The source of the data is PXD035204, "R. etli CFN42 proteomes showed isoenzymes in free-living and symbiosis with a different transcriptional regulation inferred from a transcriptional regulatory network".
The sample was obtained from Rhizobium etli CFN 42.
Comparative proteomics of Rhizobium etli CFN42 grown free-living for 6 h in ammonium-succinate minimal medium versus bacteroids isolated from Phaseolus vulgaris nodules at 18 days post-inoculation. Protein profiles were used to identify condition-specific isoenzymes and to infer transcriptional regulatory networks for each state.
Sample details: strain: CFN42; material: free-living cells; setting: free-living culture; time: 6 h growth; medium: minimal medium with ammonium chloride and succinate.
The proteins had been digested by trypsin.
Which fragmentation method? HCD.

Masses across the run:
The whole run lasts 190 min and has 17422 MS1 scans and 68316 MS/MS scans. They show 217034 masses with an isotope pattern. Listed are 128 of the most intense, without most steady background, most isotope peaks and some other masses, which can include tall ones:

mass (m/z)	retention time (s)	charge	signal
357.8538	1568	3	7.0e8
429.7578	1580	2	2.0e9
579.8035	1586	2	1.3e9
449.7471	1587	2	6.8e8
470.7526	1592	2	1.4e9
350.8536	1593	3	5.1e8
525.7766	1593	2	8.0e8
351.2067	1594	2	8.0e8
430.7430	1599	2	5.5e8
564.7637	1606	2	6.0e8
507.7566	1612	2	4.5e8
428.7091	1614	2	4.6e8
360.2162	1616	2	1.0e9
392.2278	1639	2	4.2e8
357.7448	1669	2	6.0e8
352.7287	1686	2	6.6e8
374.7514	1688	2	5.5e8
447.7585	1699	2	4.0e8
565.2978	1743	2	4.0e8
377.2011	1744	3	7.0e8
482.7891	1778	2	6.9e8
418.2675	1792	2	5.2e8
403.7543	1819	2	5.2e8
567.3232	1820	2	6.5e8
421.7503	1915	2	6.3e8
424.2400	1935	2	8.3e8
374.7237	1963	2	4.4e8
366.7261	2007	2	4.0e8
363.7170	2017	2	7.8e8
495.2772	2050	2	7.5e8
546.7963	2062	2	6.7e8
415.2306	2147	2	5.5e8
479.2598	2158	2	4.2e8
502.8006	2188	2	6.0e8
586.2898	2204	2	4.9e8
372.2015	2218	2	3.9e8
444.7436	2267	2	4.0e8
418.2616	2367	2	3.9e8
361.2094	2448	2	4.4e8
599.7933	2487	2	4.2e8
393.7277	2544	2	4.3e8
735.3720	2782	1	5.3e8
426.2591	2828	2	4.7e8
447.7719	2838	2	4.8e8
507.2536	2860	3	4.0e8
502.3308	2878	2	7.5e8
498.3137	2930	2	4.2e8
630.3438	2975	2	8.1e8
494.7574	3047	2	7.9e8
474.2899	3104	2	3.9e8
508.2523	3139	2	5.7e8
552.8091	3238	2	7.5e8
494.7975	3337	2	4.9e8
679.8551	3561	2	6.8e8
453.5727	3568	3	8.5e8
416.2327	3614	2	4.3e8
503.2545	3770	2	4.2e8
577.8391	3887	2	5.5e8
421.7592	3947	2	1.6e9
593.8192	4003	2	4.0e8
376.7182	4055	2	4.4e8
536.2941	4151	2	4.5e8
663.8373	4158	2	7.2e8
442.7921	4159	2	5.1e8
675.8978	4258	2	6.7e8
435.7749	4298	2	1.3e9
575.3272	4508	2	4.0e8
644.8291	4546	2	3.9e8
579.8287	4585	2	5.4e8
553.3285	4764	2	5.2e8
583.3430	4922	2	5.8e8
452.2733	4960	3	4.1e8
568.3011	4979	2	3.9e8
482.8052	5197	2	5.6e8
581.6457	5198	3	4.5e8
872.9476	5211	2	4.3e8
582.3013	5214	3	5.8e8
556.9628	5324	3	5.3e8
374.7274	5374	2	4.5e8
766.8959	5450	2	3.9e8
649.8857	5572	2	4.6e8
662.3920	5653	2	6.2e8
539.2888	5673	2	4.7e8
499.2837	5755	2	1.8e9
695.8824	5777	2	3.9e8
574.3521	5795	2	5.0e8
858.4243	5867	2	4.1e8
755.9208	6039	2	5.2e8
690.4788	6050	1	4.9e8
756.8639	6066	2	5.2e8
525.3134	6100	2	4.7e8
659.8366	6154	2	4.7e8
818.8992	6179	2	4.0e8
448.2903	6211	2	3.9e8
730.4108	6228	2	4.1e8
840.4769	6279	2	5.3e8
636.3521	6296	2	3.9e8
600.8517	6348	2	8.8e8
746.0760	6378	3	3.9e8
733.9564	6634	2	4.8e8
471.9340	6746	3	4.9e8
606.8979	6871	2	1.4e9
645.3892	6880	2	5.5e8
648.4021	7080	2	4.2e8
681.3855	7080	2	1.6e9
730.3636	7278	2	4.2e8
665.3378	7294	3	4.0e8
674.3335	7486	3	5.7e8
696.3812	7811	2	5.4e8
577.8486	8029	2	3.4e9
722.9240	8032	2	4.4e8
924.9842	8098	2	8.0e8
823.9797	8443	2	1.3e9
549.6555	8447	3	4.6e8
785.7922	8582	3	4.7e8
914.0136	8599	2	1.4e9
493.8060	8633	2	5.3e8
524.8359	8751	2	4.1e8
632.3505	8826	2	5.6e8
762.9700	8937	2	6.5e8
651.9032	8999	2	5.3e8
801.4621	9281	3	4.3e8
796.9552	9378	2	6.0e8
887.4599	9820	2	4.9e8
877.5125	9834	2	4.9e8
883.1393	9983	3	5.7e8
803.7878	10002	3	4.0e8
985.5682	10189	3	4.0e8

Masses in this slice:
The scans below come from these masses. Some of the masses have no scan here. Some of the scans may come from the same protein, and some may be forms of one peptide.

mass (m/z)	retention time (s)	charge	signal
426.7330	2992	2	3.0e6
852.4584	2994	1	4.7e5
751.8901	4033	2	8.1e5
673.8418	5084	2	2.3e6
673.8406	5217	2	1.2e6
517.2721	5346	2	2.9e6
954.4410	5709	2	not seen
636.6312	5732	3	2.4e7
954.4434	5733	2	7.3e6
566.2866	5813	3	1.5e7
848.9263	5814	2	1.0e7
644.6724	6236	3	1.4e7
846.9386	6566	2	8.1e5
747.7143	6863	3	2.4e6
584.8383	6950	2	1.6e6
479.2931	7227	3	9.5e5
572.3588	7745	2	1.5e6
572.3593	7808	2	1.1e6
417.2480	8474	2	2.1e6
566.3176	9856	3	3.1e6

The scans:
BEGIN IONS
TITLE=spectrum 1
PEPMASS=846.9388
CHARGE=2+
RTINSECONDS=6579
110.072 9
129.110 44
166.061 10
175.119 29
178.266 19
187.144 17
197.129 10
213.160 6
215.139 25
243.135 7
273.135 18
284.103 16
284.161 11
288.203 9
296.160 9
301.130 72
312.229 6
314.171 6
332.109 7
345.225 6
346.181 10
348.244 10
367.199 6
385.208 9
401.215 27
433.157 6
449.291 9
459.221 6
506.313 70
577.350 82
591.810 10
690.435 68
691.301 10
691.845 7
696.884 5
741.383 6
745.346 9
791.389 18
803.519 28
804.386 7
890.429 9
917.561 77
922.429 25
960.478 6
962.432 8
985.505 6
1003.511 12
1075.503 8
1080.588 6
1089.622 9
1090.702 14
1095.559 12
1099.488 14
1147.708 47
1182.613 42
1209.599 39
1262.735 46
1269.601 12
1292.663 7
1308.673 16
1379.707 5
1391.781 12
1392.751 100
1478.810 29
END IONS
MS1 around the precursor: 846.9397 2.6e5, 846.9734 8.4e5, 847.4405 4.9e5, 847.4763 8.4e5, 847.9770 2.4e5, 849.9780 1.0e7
Potential peptides: {"YHPLPNLLAASDPER": "90%"}
Assigned peaks: 110.072 [immonium H] | 175.119 [y1] | 273.135 [a2] | 301.130 [b2] | 401.215 [y3] | 591.810 [y11 2+] | 696.884 [y13 2+] | 745.346 [y7] | 1182.613 [y11] | 1292.663 [b12] | 1392.751 [y13]

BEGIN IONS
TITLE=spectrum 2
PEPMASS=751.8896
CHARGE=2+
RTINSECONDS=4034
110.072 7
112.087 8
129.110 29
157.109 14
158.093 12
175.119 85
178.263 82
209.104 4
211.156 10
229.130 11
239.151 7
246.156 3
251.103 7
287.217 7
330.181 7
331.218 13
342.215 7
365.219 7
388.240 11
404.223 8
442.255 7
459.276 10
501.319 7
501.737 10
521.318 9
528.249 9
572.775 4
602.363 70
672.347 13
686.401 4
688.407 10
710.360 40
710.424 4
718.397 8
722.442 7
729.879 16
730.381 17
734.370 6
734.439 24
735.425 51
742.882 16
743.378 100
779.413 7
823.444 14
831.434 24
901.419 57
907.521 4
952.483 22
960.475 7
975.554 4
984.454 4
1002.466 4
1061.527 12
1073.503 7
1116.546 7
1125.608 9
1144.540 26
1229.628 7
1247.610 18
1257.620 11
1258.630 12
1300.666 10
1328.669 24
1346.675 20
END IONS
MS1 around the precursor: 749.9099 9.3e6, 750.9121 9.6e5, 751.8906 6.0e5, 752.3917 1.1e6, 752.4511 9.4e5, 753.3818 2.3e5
Potential peptides: {"RVWTEGGDTAALAR": "99%"}
Assigned peaks: 112.087 [immonium R-NH3] | 157.109 [y1-H2O] | 158.093 [y1-NH3] | 175.119 [y1] | 229.130 [y2-NH3] | 239.151 [b2-NH3] | 246.156 [y2] | 342.215 [y3-NH3] | 442.255 [b3] | 501.319 [y5] | 501.737 [b9 2+] | 528.249 [b10-H2O 2+] | 572.775 [b11 2+] | 602.363 [y6] | 672.347 [b5] | 742.882 [p-H2O 2+] | 743.378 [p-NH3 2+] | 831.434 [y9] | 901.419 [b8] | 960.475 [y10] | 984.454 [b9-H2O] | 1002.466 [b9] | 1061.527 [y11] | 1073.503 [b10] | 1116.546 [a11] | 1144.540 [b11] | 1229.628 [a12] | 1247.610 [y12] | 1257.620 [b12] | 1258.630 [b12 isotope] | 1300.666 [a13] | 1328.669 [b13] | 1346.675 [y13]

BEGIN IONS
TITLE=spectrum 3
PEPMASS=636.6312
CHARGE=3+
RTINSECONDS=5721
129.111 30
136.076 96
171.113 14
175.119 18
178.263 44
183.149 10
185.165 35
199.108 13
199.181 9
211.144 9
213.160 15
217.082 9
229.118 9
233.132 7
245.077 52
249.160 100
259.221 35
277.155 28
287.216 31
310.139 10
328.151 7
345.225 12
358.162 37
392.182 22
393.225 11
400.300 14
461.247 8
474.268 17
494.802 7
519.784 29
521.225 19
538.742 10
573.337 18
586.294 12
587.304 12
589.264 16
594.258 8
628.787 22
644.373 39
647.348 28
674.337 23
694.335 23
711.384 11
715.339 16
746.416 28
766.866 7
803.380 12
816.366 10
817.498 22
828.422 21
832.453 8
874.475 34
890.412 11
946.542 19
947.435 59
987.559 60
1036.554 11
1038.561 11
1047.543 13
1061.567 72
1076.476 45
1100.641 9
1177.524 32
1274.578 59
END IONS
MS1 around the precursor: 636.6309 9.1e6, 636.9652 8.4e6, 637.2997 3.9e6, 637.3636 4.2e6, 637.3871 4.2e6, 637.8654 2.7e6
Potential peptides: {"YLDELPTEGSESGHAFR": "99%"}
Assigned peaks: 136.076 [immonium Y] | 171.113 [int(PT-CO)] | 175.119 [y1] | 183.149 [int(LP-CO)] | 199.108 [int(PT)] | 211.144 [int(LP)] | 217.082 [int(SE)] | 229.118 [int(LD)] | 245.077 [int(DE)] | 249.160 [a2] | 277.155 [b2] | 310.139 [int(PTE-H2O)] | 328.151 [int(PTE)] | 358.162 [int(LDE)] | 392.182 [b3] | 393.225 [y3] | 521.225 [b4] | 538.742 [y10 2+] | 587.304 [y5] | 589.264 [y11 2+] | 628.787 [y12-H2O 2+] | 674.337 [y6] | 694.335 [y13 2+] | 803.380 [y7] | 816.366 [y15 2+] | 890.412 [y8] | 947.435 [y9] | 1076.476 [y10] | 1177.524 [y11] | 1274.578 [y12]

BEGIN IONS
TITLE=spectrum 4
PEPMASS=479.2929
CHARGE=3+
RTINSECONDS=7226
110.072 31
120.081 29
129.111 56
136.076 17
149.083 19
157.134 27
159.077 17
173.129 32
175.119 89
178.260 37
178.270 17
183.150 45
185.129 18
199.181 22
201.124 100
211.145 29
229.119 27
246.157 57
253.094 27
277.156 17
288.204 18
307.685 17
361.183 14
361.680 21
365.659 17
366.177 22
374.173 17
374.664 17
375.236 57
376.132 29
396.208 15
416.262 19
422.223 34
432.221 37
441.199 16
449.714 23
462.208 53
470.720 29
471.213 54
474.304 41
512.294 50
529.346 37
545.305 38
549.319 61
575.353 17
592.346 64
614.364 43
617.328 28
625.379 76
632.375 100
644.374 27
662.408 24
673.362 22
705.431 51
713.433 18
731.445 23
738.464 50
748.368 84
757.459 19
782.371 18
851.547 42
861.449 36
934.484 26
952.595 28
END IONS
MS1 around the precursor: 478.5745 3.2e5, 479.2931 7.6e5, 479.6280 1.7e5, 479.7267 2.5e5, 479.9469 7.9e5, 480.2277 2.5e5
Potential peptides: {"LIHDLLVGTVTVR": "99%"}
Assigned peaks: 110.072 [immonium H] | 175.119 [y1] | 199.181 [a2] | 307.685 [y6-H2O 2+] | 366.177 [int(IHD)] | 375.236 [y3] | 474.304 [y4] | 575.353 [y5] | 592.346 [b5] | 614.364 [y6-H2O] | 632.375 [y6] | 705.431 [b6] | 713.433 [y7-H2O] | 731.445 [y7]
Likely interfering peptide: IADNATLILSLHR [z=3] - 185.129 [b2] | 512.294 [y4] | 625.379 [y5] | 738.464 [y6] | 851.547 [y7] | 952.595 [y8]

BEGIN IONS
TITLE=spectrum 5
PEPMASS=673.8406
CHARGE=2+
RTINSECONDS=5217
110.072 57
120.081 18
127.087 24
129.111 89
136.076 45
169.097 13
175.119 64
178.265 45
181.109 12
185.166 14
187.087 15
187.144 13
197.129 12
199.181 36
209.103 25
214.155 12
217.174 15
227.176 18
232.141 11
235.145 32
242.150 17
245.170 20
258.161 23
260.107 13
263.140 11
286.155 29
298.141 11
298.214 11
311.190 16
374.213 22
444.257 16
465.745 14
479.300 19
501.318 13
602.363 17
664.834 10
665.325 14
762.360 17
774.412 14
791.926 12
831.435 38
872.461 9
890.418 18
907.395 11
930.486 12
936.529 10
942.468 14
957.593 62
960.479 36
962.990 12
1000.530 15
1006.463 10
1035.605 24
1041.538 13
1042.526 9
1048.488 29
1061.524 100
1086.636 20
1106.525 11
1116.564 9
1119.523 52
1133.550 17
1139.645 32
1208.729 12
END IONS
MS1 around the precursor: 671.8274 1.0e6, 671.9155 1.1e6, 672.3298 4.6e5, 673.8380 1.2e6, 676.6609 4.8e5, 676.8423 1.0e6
Against scan 2, this peptide measures about 156.10 Da lighter. Recurring here: scan 2's y1, y5, y6, y9, y10 and y11. Moved by the same mass: scan 2's b3 to 286.155 (b2 here).
Potential peptides: {"VWTEGGDTAALAR": "98%"}
Assigned peaks: 175.119 [y1] | 258.161 [a2] | 286.155 [b2] | 501.318 [y5] | 602.363 [y6] | 664.834 [p-H2O 2+] | 665.325 [p-NH3 2+] | 774.412 [y8] | 831.435 [y9] | 942.468 [y10-H2O] | 960.479 [y10] | 1061.524 [y11]

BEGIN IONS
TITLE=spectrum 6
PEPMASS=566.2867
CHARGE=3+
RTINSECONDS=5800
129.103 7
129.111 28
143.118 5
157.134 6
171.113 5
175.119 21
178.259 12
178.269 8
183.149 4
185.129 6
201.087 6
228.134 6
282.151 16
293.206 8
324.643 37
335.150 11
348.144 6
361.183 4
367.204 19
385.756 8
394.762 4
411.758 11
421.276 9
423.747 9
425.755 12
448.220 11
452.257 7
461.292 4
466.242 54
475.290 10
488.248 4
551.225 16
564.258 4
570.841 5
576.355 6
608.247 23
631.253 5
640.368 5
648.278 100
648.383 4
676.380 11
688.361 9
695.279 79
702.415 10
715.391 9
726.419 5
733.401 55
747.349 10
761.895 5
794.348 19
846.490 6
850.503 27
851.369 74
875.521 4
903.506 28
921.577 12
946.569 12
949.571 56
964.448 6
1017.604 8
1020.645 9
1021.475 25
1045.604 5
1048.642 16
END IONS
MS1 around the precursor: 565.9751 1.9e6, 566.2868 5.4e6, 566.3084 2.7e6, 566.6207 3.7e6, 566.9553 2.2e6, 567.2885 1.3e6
Potential peptides: {"HGASLPIGLGVSC[+57.0215]SADR": "99%"}
Assigned peaks: 143.118 [int(IG-CO)] | 171.113 [int(IG)] | 175.119 [y1] | 228.134 [int(GLG)] | 282.151 [b6 2+] | 335.150 [b4-H2O] | 348.144 [y6 2+] | 361.183 [y3] | 367.204 [b8 2+] | 423.747 [b9 2+] | 448.220 [y4] | 452.257 [b10 2+] | 466.242 [b5] | 608.247 [y5] | 648.383 [a7] | 676.380 [b7] | 695.279 [y6] | 715.391 [b8-H2O] | 733.401 [b8] | 794.348 [y7] | 846.490 [b9] | 851.369 [y8] | 903.506 [b10] | 964.448 [y9] | 1021.475 [y10]

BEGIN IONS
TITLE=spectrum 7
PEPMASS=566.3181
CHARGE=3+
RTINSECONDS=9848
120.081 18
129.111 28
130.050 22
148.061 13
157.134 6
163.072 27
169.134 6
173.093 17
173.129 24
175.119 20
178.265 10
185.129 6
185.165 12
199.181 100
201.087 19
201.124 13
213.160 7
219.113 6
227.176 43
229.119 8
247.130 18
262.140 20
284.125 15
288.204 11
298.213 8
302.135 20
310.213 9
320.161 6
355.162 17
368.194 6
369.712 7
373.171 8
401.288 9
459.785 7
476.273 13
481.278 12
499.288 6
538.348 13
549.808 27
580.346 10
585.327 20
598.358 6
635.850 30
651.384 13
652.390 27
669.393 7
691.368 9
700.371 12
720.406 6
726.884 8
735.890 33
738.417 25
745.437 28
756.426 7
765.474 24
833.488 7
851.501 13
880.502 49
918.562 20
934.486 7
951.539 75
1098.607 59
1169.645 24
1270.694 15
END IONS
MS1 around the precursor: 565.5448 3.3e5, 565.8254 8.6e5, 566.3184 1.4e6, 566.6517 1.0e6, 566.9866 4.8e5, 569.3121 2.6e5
Potential peptides: {"LLAETAFADINHLLR": "99%"}
Assigned peaks: 120.081 [immonium F] | 157.134 [int(LA-CO)] | 173.093 [int(TA)] | 175.119 [y1] | 185.129 [int(LA)] | 199.181 [a2] | 201.087 [int(AE)] | 201.124 [int(DI-CO)] | 219.113 [int(AF)] | 227.176 [b2] | 229.119 [int(DI)] | 284.125 [int(AET-H2O)] | 288.204 [y2] | 298.213 [b3] | 302.135 [int(AET)] | 320.161 [int(TAF)] | 373.171 [int(AETA)] | 401.288 [y3] | 476.273 [y8 2+] | 538.348 [y4] | 549.808 [y9 2+] | 585.327 [y10 2+] | 635.850 [y11 2+] | 652.390 [y5] | 691.368 [y12-H2O 2+] | 700.371 [y12 2+] | 726.884 [y13-H2O 2+] | 735.890 [y13 2+] | 765.474 [y6] | 880.502 [y7] | 951.539 [y8] | 1098.607 [y9] | 1169.645 [y10] | 1270.694 [y11]

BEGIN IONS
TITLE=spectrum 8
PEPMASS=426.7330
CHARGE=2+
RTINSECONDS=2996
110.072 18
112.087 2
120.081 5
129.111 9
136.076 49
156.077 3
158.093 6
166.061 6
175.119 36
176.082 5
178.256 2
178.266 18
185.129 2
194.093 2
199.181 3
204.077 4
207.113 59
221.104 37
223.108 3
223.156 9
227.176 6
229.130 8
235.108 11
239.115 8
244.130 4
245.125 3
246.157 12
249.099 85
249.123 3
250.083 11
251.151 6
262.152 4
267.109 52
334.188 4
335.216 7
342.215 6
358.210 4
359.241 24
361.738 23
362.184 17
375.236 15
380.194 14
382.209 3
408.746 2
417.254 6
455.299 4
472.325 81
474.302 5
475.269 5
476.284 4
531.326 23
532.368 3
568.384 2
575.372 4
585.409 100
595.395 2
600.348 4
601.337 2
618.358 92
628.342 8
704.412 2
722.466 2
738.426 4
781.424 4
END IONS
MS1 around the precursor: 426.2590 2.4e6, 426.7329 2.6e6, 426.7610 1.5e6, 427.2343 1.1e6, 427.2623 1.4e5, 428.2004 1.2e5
Potential peptides: {"AYSGVLSR": "99%"}
Assigned peaks: 112.087 [immonium R-NH3] | 136.076 [immonium Y] | 158.093 [y1-NH3] | 175.119 [y1] | 207.113 [a2] | 235.108 [b2] | 244.130 [int(SGV)] | 245.125 [y2-NH3] | 262.152 [y2] | 358.210 [y3-NH3] | 375.236 [y3] | 382.209 [y7-H2O 2+] | 474.302 [y4] | 531.326 [y5] | 600.348 [y6-H2O] | 601.337 [y6-NH3] | 618.358 [y6] | 781.424 [y7]
Likely interfering peptide: EHILLAR [z=2] - 246.157 [y2] | 267.109 [b2] | 359.241 [y3] | 380.194 [b3] | 472.325 [y4] | 585.409 [y5] | 722.466 [y6]

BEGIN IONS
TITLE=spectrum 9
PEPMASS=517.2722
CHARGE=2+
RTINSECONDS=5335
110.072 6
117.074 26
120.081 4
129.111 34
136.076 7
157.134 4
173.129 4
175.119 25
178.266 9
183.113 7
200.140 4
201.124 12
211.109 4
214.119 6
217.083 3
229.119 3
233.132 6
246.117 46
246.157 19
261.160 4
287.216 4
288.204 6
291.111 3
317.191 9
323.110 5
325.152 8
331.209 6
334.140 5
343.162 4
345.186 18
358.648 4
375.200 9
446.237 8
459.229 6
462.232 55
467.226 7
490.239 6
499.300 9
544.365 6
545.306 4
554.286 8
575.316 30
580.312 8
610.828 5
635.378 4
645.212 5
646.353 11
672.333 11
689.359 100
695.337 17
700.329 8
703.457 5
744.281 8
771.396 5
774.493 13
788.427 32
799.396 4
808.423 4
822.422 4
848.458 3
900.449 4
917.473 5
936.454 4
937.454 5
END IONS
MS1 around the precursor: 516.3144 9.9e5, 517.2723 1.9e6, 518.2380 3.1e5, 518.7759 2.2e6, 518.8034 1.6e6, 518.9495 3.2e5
Potential peptides: no confident match

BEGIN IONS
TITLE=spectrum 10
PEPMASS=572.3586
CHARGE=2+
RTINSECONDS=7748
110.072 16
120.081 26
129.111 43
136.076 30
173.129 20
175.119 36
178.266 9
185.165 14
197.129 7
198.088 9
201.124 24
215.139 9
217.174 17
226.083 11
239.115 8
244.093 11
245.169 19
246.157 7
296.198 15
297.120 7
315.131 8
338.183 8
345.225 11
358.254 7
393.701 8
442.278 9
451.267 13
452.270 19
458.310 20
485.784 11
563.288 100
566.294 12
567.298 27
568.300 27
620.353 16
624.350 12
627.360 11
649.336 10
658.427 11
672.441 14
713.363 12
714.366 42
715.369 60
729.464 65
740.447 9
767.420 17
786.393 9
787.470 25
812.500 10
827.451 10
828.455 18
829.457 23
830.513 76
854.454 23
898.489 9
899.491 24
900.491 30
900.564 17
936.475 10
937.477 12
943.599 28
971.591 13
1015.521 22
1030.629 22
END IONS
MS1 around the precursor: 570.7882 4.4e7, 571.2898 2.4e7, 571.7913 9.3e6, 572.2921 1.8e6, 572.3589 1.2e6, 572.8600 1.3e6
Potential peptides: {"LSLTGTIIVAR": "99%"}
Assigned peaks: 173.129 [a2] | 175.119 [y1] | 201.124 [b2] | 246.157 [y2] | 296.198 [b3-H2O] | 345.225 [y3] | 458.310 [y4] | 672.441 [y6] | 729.464 [y7] | 812.500 [y8-H2O] | 830.513 [y8] | 943.599 [y9] | 1030.629 [y10]
Likely interfering peptide: QDALFDIYR [z=2] - 244.093 [b2] | 315.131 [b3] | 338.183 [y2] | 451.267 [y3] | 566.294 [y4] | 713.363 [y5]

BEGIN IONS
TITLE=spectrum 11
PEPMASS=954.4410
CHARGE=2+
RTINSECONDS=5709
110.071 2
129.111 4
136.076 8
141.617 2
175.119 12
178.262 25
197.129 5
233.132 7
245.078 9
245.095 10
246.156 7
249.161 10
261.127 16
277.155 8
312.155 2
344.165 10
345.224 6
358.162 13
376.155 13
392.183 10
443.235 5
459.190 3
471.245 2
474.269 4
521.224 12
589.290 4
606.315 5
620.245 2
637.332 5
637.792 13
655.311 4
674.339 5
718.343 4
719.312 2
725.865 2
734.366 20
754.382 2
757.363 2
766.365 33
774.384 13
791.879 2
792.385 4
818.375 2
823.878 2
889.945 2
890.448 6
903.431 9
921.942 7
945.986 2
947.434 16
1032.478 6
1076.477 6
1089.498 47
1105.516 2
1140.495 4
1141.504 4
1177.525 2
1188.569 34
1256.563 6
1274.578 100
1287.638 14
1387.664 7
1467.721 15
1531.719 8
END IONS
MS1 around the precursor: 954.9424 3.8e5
Same neutral mass as scan 3, in a different charge state and at about the same time. Shared peaks include that scan's b3, b4, y1, y6, y9, y10, y11 and y12.
Potential peptides: {"YLDELPTEGSESGHAFR": "99%"}
Assigned peaks: 110.071 [immonium H] | 136.076 [immonium Y] | 175.119 [y1] | 249.161 [a2] | 277.155 [b2] | 358.162 [int(LDE)] | 392.183 [b3] | 471.245 [int(LDEL)] | 521.224 [b4] | 637.792 [y12 2+] | 674.339 [y6] | 947.434 [y9] | 1076.477 [y10] | 1105.516 [b10] | 1177.525 [y11] | 1256.563 [y12-H2O] | 1274.578 [y12] | 1387.664 [y13]
Likely interfering peptide: M[+15.9949]LDPM[+15.9949]VVGEEHYEVAR [z=2] - 246.156 [y2] | 261.127 [b2] | 345.224 [y3] | 376.155 [b3] | 474.269 [y4] | 620.245 [b5] | 637.332 [y5] | 719.312 [b6] | 818.375 [b7] | 903.431 [y7] | 1032.478 [y8] | 1089.498 [y9] | 1188.569 [y10] | 1287.638 [y11] | 1531.719 [y13]

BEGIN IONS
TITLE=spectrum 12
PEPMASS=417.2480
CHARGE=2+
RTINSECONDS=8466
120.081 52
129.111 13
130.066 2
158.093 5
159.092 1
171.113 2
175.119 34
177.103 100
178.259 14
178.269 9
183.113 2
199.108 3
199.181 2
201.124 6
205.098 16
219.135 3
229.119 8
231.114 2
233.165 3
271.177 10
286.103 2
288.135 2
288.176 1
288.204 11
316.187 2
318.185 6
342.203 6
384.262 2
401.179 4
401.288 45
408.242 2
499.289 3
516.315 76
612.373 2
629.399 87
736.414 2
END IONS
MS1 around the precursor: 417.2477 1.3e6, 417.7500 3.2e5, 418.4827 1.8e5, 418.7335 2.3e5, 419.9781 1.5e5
Potential peptides: {"GFLDILR": "80%", "GFLDIIR": "15%"}
Leucine and isoleucine cannot be told apart here.
Assigned peaks (top candidate): 120.081 [immonium F] | 158.093 [y1-NH3] | 175.119 [y1] | 177.103 [a2] | 201.124 [int(LD-CO)] | 205.098 [b2] | 229.119 [int(LD)] | 271.177 [y2-NH3] | 288.204 [y2] | 318.185 [b3] | 342.203 [int(LDI)] | 384.262 [y3-NH3] | 401.288 [y3] | 408.242 [p-H2O 2+] | 499.289 [y4-NH3] | 516.315 [y4] | 612.373 [y5-NH3] | 629.399 [y5]

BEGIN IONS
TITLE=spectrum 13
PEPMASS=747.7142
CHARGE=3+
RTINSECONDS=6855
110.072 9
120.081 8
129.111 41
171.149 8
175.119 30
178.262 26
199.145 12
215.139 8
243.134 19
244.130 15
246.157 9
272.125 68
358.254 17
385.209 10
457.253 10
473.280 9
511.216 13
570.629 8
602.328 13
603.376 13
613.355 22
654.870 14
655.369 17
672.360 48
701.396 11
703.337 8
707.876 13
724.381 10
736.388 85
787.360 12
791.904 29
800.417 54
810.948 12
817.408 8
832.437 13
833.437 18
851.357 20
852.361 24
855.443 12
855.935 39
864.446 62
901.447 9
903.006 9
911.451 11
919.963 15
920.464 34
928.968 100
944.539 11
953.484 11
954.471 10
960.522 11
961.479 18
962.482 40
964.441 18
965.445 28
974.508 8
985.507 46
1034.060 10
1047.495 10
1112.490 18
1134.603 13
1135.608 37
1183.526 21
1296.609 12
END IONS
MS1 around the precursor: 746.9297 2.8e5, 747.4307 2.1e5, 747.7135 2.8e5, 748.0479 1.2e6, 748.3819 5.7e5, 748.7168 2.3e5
Potential peptides: {"DGVIEQQGAPLELYDRPANR": "99%"}
Assigned peaks: 175.119 [y1] | 215.139 [int(IE-CO)] | 243.134 [int(IE)] | 244.130 [a3] | 272.125 [b3] | 385.209 [b4] | 457.253 [y4] | 613.355 [y5] | 672.360 [y11 2+] | 707.876 [y12 2+] | 736.388 [y13 2+] | 791.904 [y14-NH3 2+] | 800.417 [y14 2+] | 855.443 [y15-H2O 2+] | 855.935 [y15-NH3 2+] | 864.446 [y15 2+] | 919.963 [y16-H2O 2+] | 928.968 [y16 2+] | 985.507 [y17 2+]

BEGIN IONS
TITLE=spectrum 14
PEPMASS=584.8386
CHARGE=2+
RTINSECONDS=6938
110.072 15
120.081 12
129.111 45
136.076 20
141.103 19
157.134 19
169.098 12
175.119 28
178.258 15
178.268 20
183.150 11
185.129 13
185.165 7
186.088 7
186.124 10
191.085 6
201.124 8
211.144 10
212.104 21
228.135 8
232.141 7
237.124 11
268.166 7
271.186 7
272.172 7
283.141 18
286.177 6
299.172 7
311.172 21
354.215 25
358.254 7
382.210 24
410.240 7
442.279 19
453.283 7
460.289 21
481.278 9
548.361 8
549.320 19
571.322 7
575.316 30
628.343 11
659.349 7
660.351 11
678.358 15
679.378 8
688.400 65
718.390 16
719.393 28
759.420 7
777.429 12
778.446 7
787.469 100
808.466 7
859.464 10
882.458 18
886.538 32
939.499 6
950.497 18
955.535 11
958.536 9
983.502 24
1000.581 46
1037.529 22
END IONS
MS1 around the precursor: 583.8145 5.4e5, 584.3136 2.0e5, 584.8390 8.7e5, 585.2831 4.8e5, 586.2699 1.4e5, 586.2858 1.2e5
Potential peptides: {"APNVVLDAITR": "99%"}
Assigned peaks: 141.103 [a2] | 157.134 [int(AI-CO)] | 169.098 [b2] | 175.119 [y1] | 185.129 [int(AI)] | 212.104 [int(PN)] | 268.166 [int(AIT-H2O)] | 283.141 [b3] | 286.177 [int(AIT)] | 311.172 [int(PNV)] | 354.215 [a4] | 382.210 [b4] | 410.240 [int(PNVV)] | 442.279 [y4-H2O] | 453.283 [a5] | 460.289 [y4] | 481.278 [b5] | 549.320 [y10 2+] | 575.316 [y5] | 688.400 [y6] | 787.469 [y7] | 886.538 [y8] | 1000.581 [y9]

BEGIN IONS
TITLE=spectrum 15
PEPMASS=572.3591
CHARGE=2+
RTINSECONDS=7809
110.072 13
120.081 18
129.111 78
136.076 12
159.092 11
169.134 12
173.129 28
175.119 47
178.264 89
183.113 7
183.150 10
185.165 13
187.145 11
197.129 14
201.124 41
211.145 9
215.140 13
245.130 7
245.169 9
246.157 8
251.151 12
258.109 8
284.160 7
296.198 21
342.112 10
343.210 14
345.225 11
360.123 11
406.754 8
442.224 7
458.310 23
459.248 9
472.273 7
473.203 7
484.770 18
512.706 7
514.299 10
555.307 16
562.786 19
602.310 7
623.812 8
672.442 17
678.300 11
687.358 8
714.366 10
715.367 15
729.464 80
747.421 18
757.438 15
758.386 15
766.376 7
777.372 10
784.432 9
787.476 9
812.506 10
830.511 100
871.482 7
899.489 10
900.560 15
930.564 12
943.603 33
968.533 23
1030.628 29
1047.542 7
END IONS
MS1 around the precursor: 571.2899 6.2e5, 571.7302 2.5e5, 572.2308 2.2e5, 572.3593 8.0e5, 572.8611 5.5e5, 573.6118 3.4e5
The same precursor as scan 10. Shared peaks include that scan's y2, y3, y4, y6, y7, y8, y9 and y10.
Potential peptides: {"LSLTGTIIVAR": "99%"}
Assigned peaks: 173.129 [a2] | 175.119 [y1] | 183.113 [b2-H2O] | 187.145 [int(LT-CO)] | 197.129 [int(LT-H2O)] | 201.124 [b2] | 215.140 [int(LT)] | 246.157 [y2] | 296.198 [b3-H2O] | 345.225 [y3] | 406.754 [y8-H2O 2+] | 458.310 [y4] | 472.273 [b5] | 672.442 [y6] | 729.464 [y7] | 812.506 [y8-H2O] | 830.511 [y8] | 943.603 [y9] | 1030.628 [y10]

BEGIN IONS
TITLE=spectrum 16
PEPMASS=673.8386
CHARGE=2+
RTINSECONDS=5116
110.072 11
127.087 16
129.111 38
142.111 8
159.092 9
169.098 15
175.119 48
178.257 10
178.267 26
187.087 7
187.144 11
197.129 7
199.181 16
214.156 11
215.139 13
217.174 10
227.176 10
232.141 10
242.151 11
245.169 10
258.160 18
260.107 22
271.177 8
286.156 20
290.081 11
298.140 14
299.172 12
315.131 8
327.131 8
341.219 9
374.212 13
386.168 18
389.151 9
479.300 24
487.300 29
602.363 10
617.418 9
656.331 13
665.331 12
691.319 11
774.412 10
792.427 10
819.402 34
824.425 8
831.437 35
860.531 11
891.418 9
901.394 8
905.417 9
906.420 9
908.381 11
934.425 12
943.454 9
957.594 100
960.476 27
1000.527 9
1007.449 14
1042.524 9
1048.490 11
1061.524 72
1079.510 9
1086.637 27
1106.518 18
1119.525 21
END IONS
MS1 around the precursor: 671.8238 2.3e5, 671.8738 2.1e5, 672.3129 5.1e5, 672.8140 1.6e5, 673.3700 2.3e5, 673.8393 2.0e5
The same precursor as scan 5, but 2 min earlier. Recurring here: scan 5's b2, y1, y6, y8, y9, y10 and y11.
Potential peptides: {"VWTEGGDTAALAR": "95%"}
Assigned peaks: 159.092 [immonium W] | 175.119 [y1] | 258.160 [a2] | 286.156 [b2] | 602.363 [y6] | 665.331 [p-NH3 2+] | 774.412 [y8] | 831.437 [y9] | 943.454 [y10-NH3] | 960.476 [y10] | 1061.524 [y11]

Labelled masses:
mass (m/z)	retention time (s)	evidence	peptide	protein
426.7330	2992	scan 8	AYSGVLSR	Hypothetical conserved membrane protein (Q2KA30)
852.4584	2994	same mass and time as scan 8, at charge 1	AYSGVLSR	Hypothetical conserved membrane protein (Q2KA30)
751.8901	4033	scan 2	RVWTEGGDTAALAR	fumB
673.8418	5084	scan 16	VWTEGGDTAALAR	fumB
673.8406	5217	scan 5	VWTEGGDTAALAR	fumB
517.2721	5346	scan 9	unassigned	-
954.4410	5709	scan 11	YLDELPTEGSESGHAFR	fumB
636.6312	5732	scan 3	YLDELPTEGSESGHAFR	fumB
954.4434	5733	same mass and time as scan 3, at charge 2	YLDELPTEGSESGHAFR	fumB
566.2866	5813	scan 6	HGASLPIGLGVSC[+57.0215]SADR	fumB
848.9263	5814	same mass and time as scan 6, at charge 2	HGASLPIGLGVSC[+57.0215]SADR	fumB
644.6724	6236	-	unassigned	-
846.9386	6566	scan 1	YHPLPNLLAASDPER	Hypothetical conserved protein (Q2K8B5)
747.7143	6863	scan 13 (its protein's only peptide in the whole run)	DGVIEQQGAPLELYDRPANR	Probable sugar ABC transporter, ATP-binding protein (Q2K235) (rests on one peptide)
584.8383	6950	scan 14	APNVVLDAITR	Hypothetical conserved protein (Q2K8B5)
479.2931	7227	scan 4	LIHDLLVGTVTVR	Hypothetical conserved membrane protein (Q2KA30)
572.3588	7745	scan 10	LSLTGTIIVAR	fumB
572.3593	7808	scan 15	LSLTGTIIVAR	fumB
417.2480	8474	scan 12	GFLDILR (I or L uncertain)	frcK
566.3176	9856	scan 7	LLAETAFADINHLLR	fumB

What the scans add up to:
- Scans 1 and 14: 2 peptides of Hypothetical conserved protein (RHE_CH02137, Q2K8B5). These scans cover residues 16-26 and 92-106 of its 226 residues.
- Scans 2, 3, 5, 6, 7, 10, 11, 15 and 16: 6 peptides of Fumarate hydratase class I (fumB, Q2K7M1). These scans cover residues 8-22, 79-92, 211-227, 265-281 and 342-352 of its 500 residues.
- Scans 4 and 8: 2 peptides of Hypothetical conserved membrane protein (RHE_CH01503, Q2KA30). These scans cover residues 17-24 and 138-150 of its 152 residues.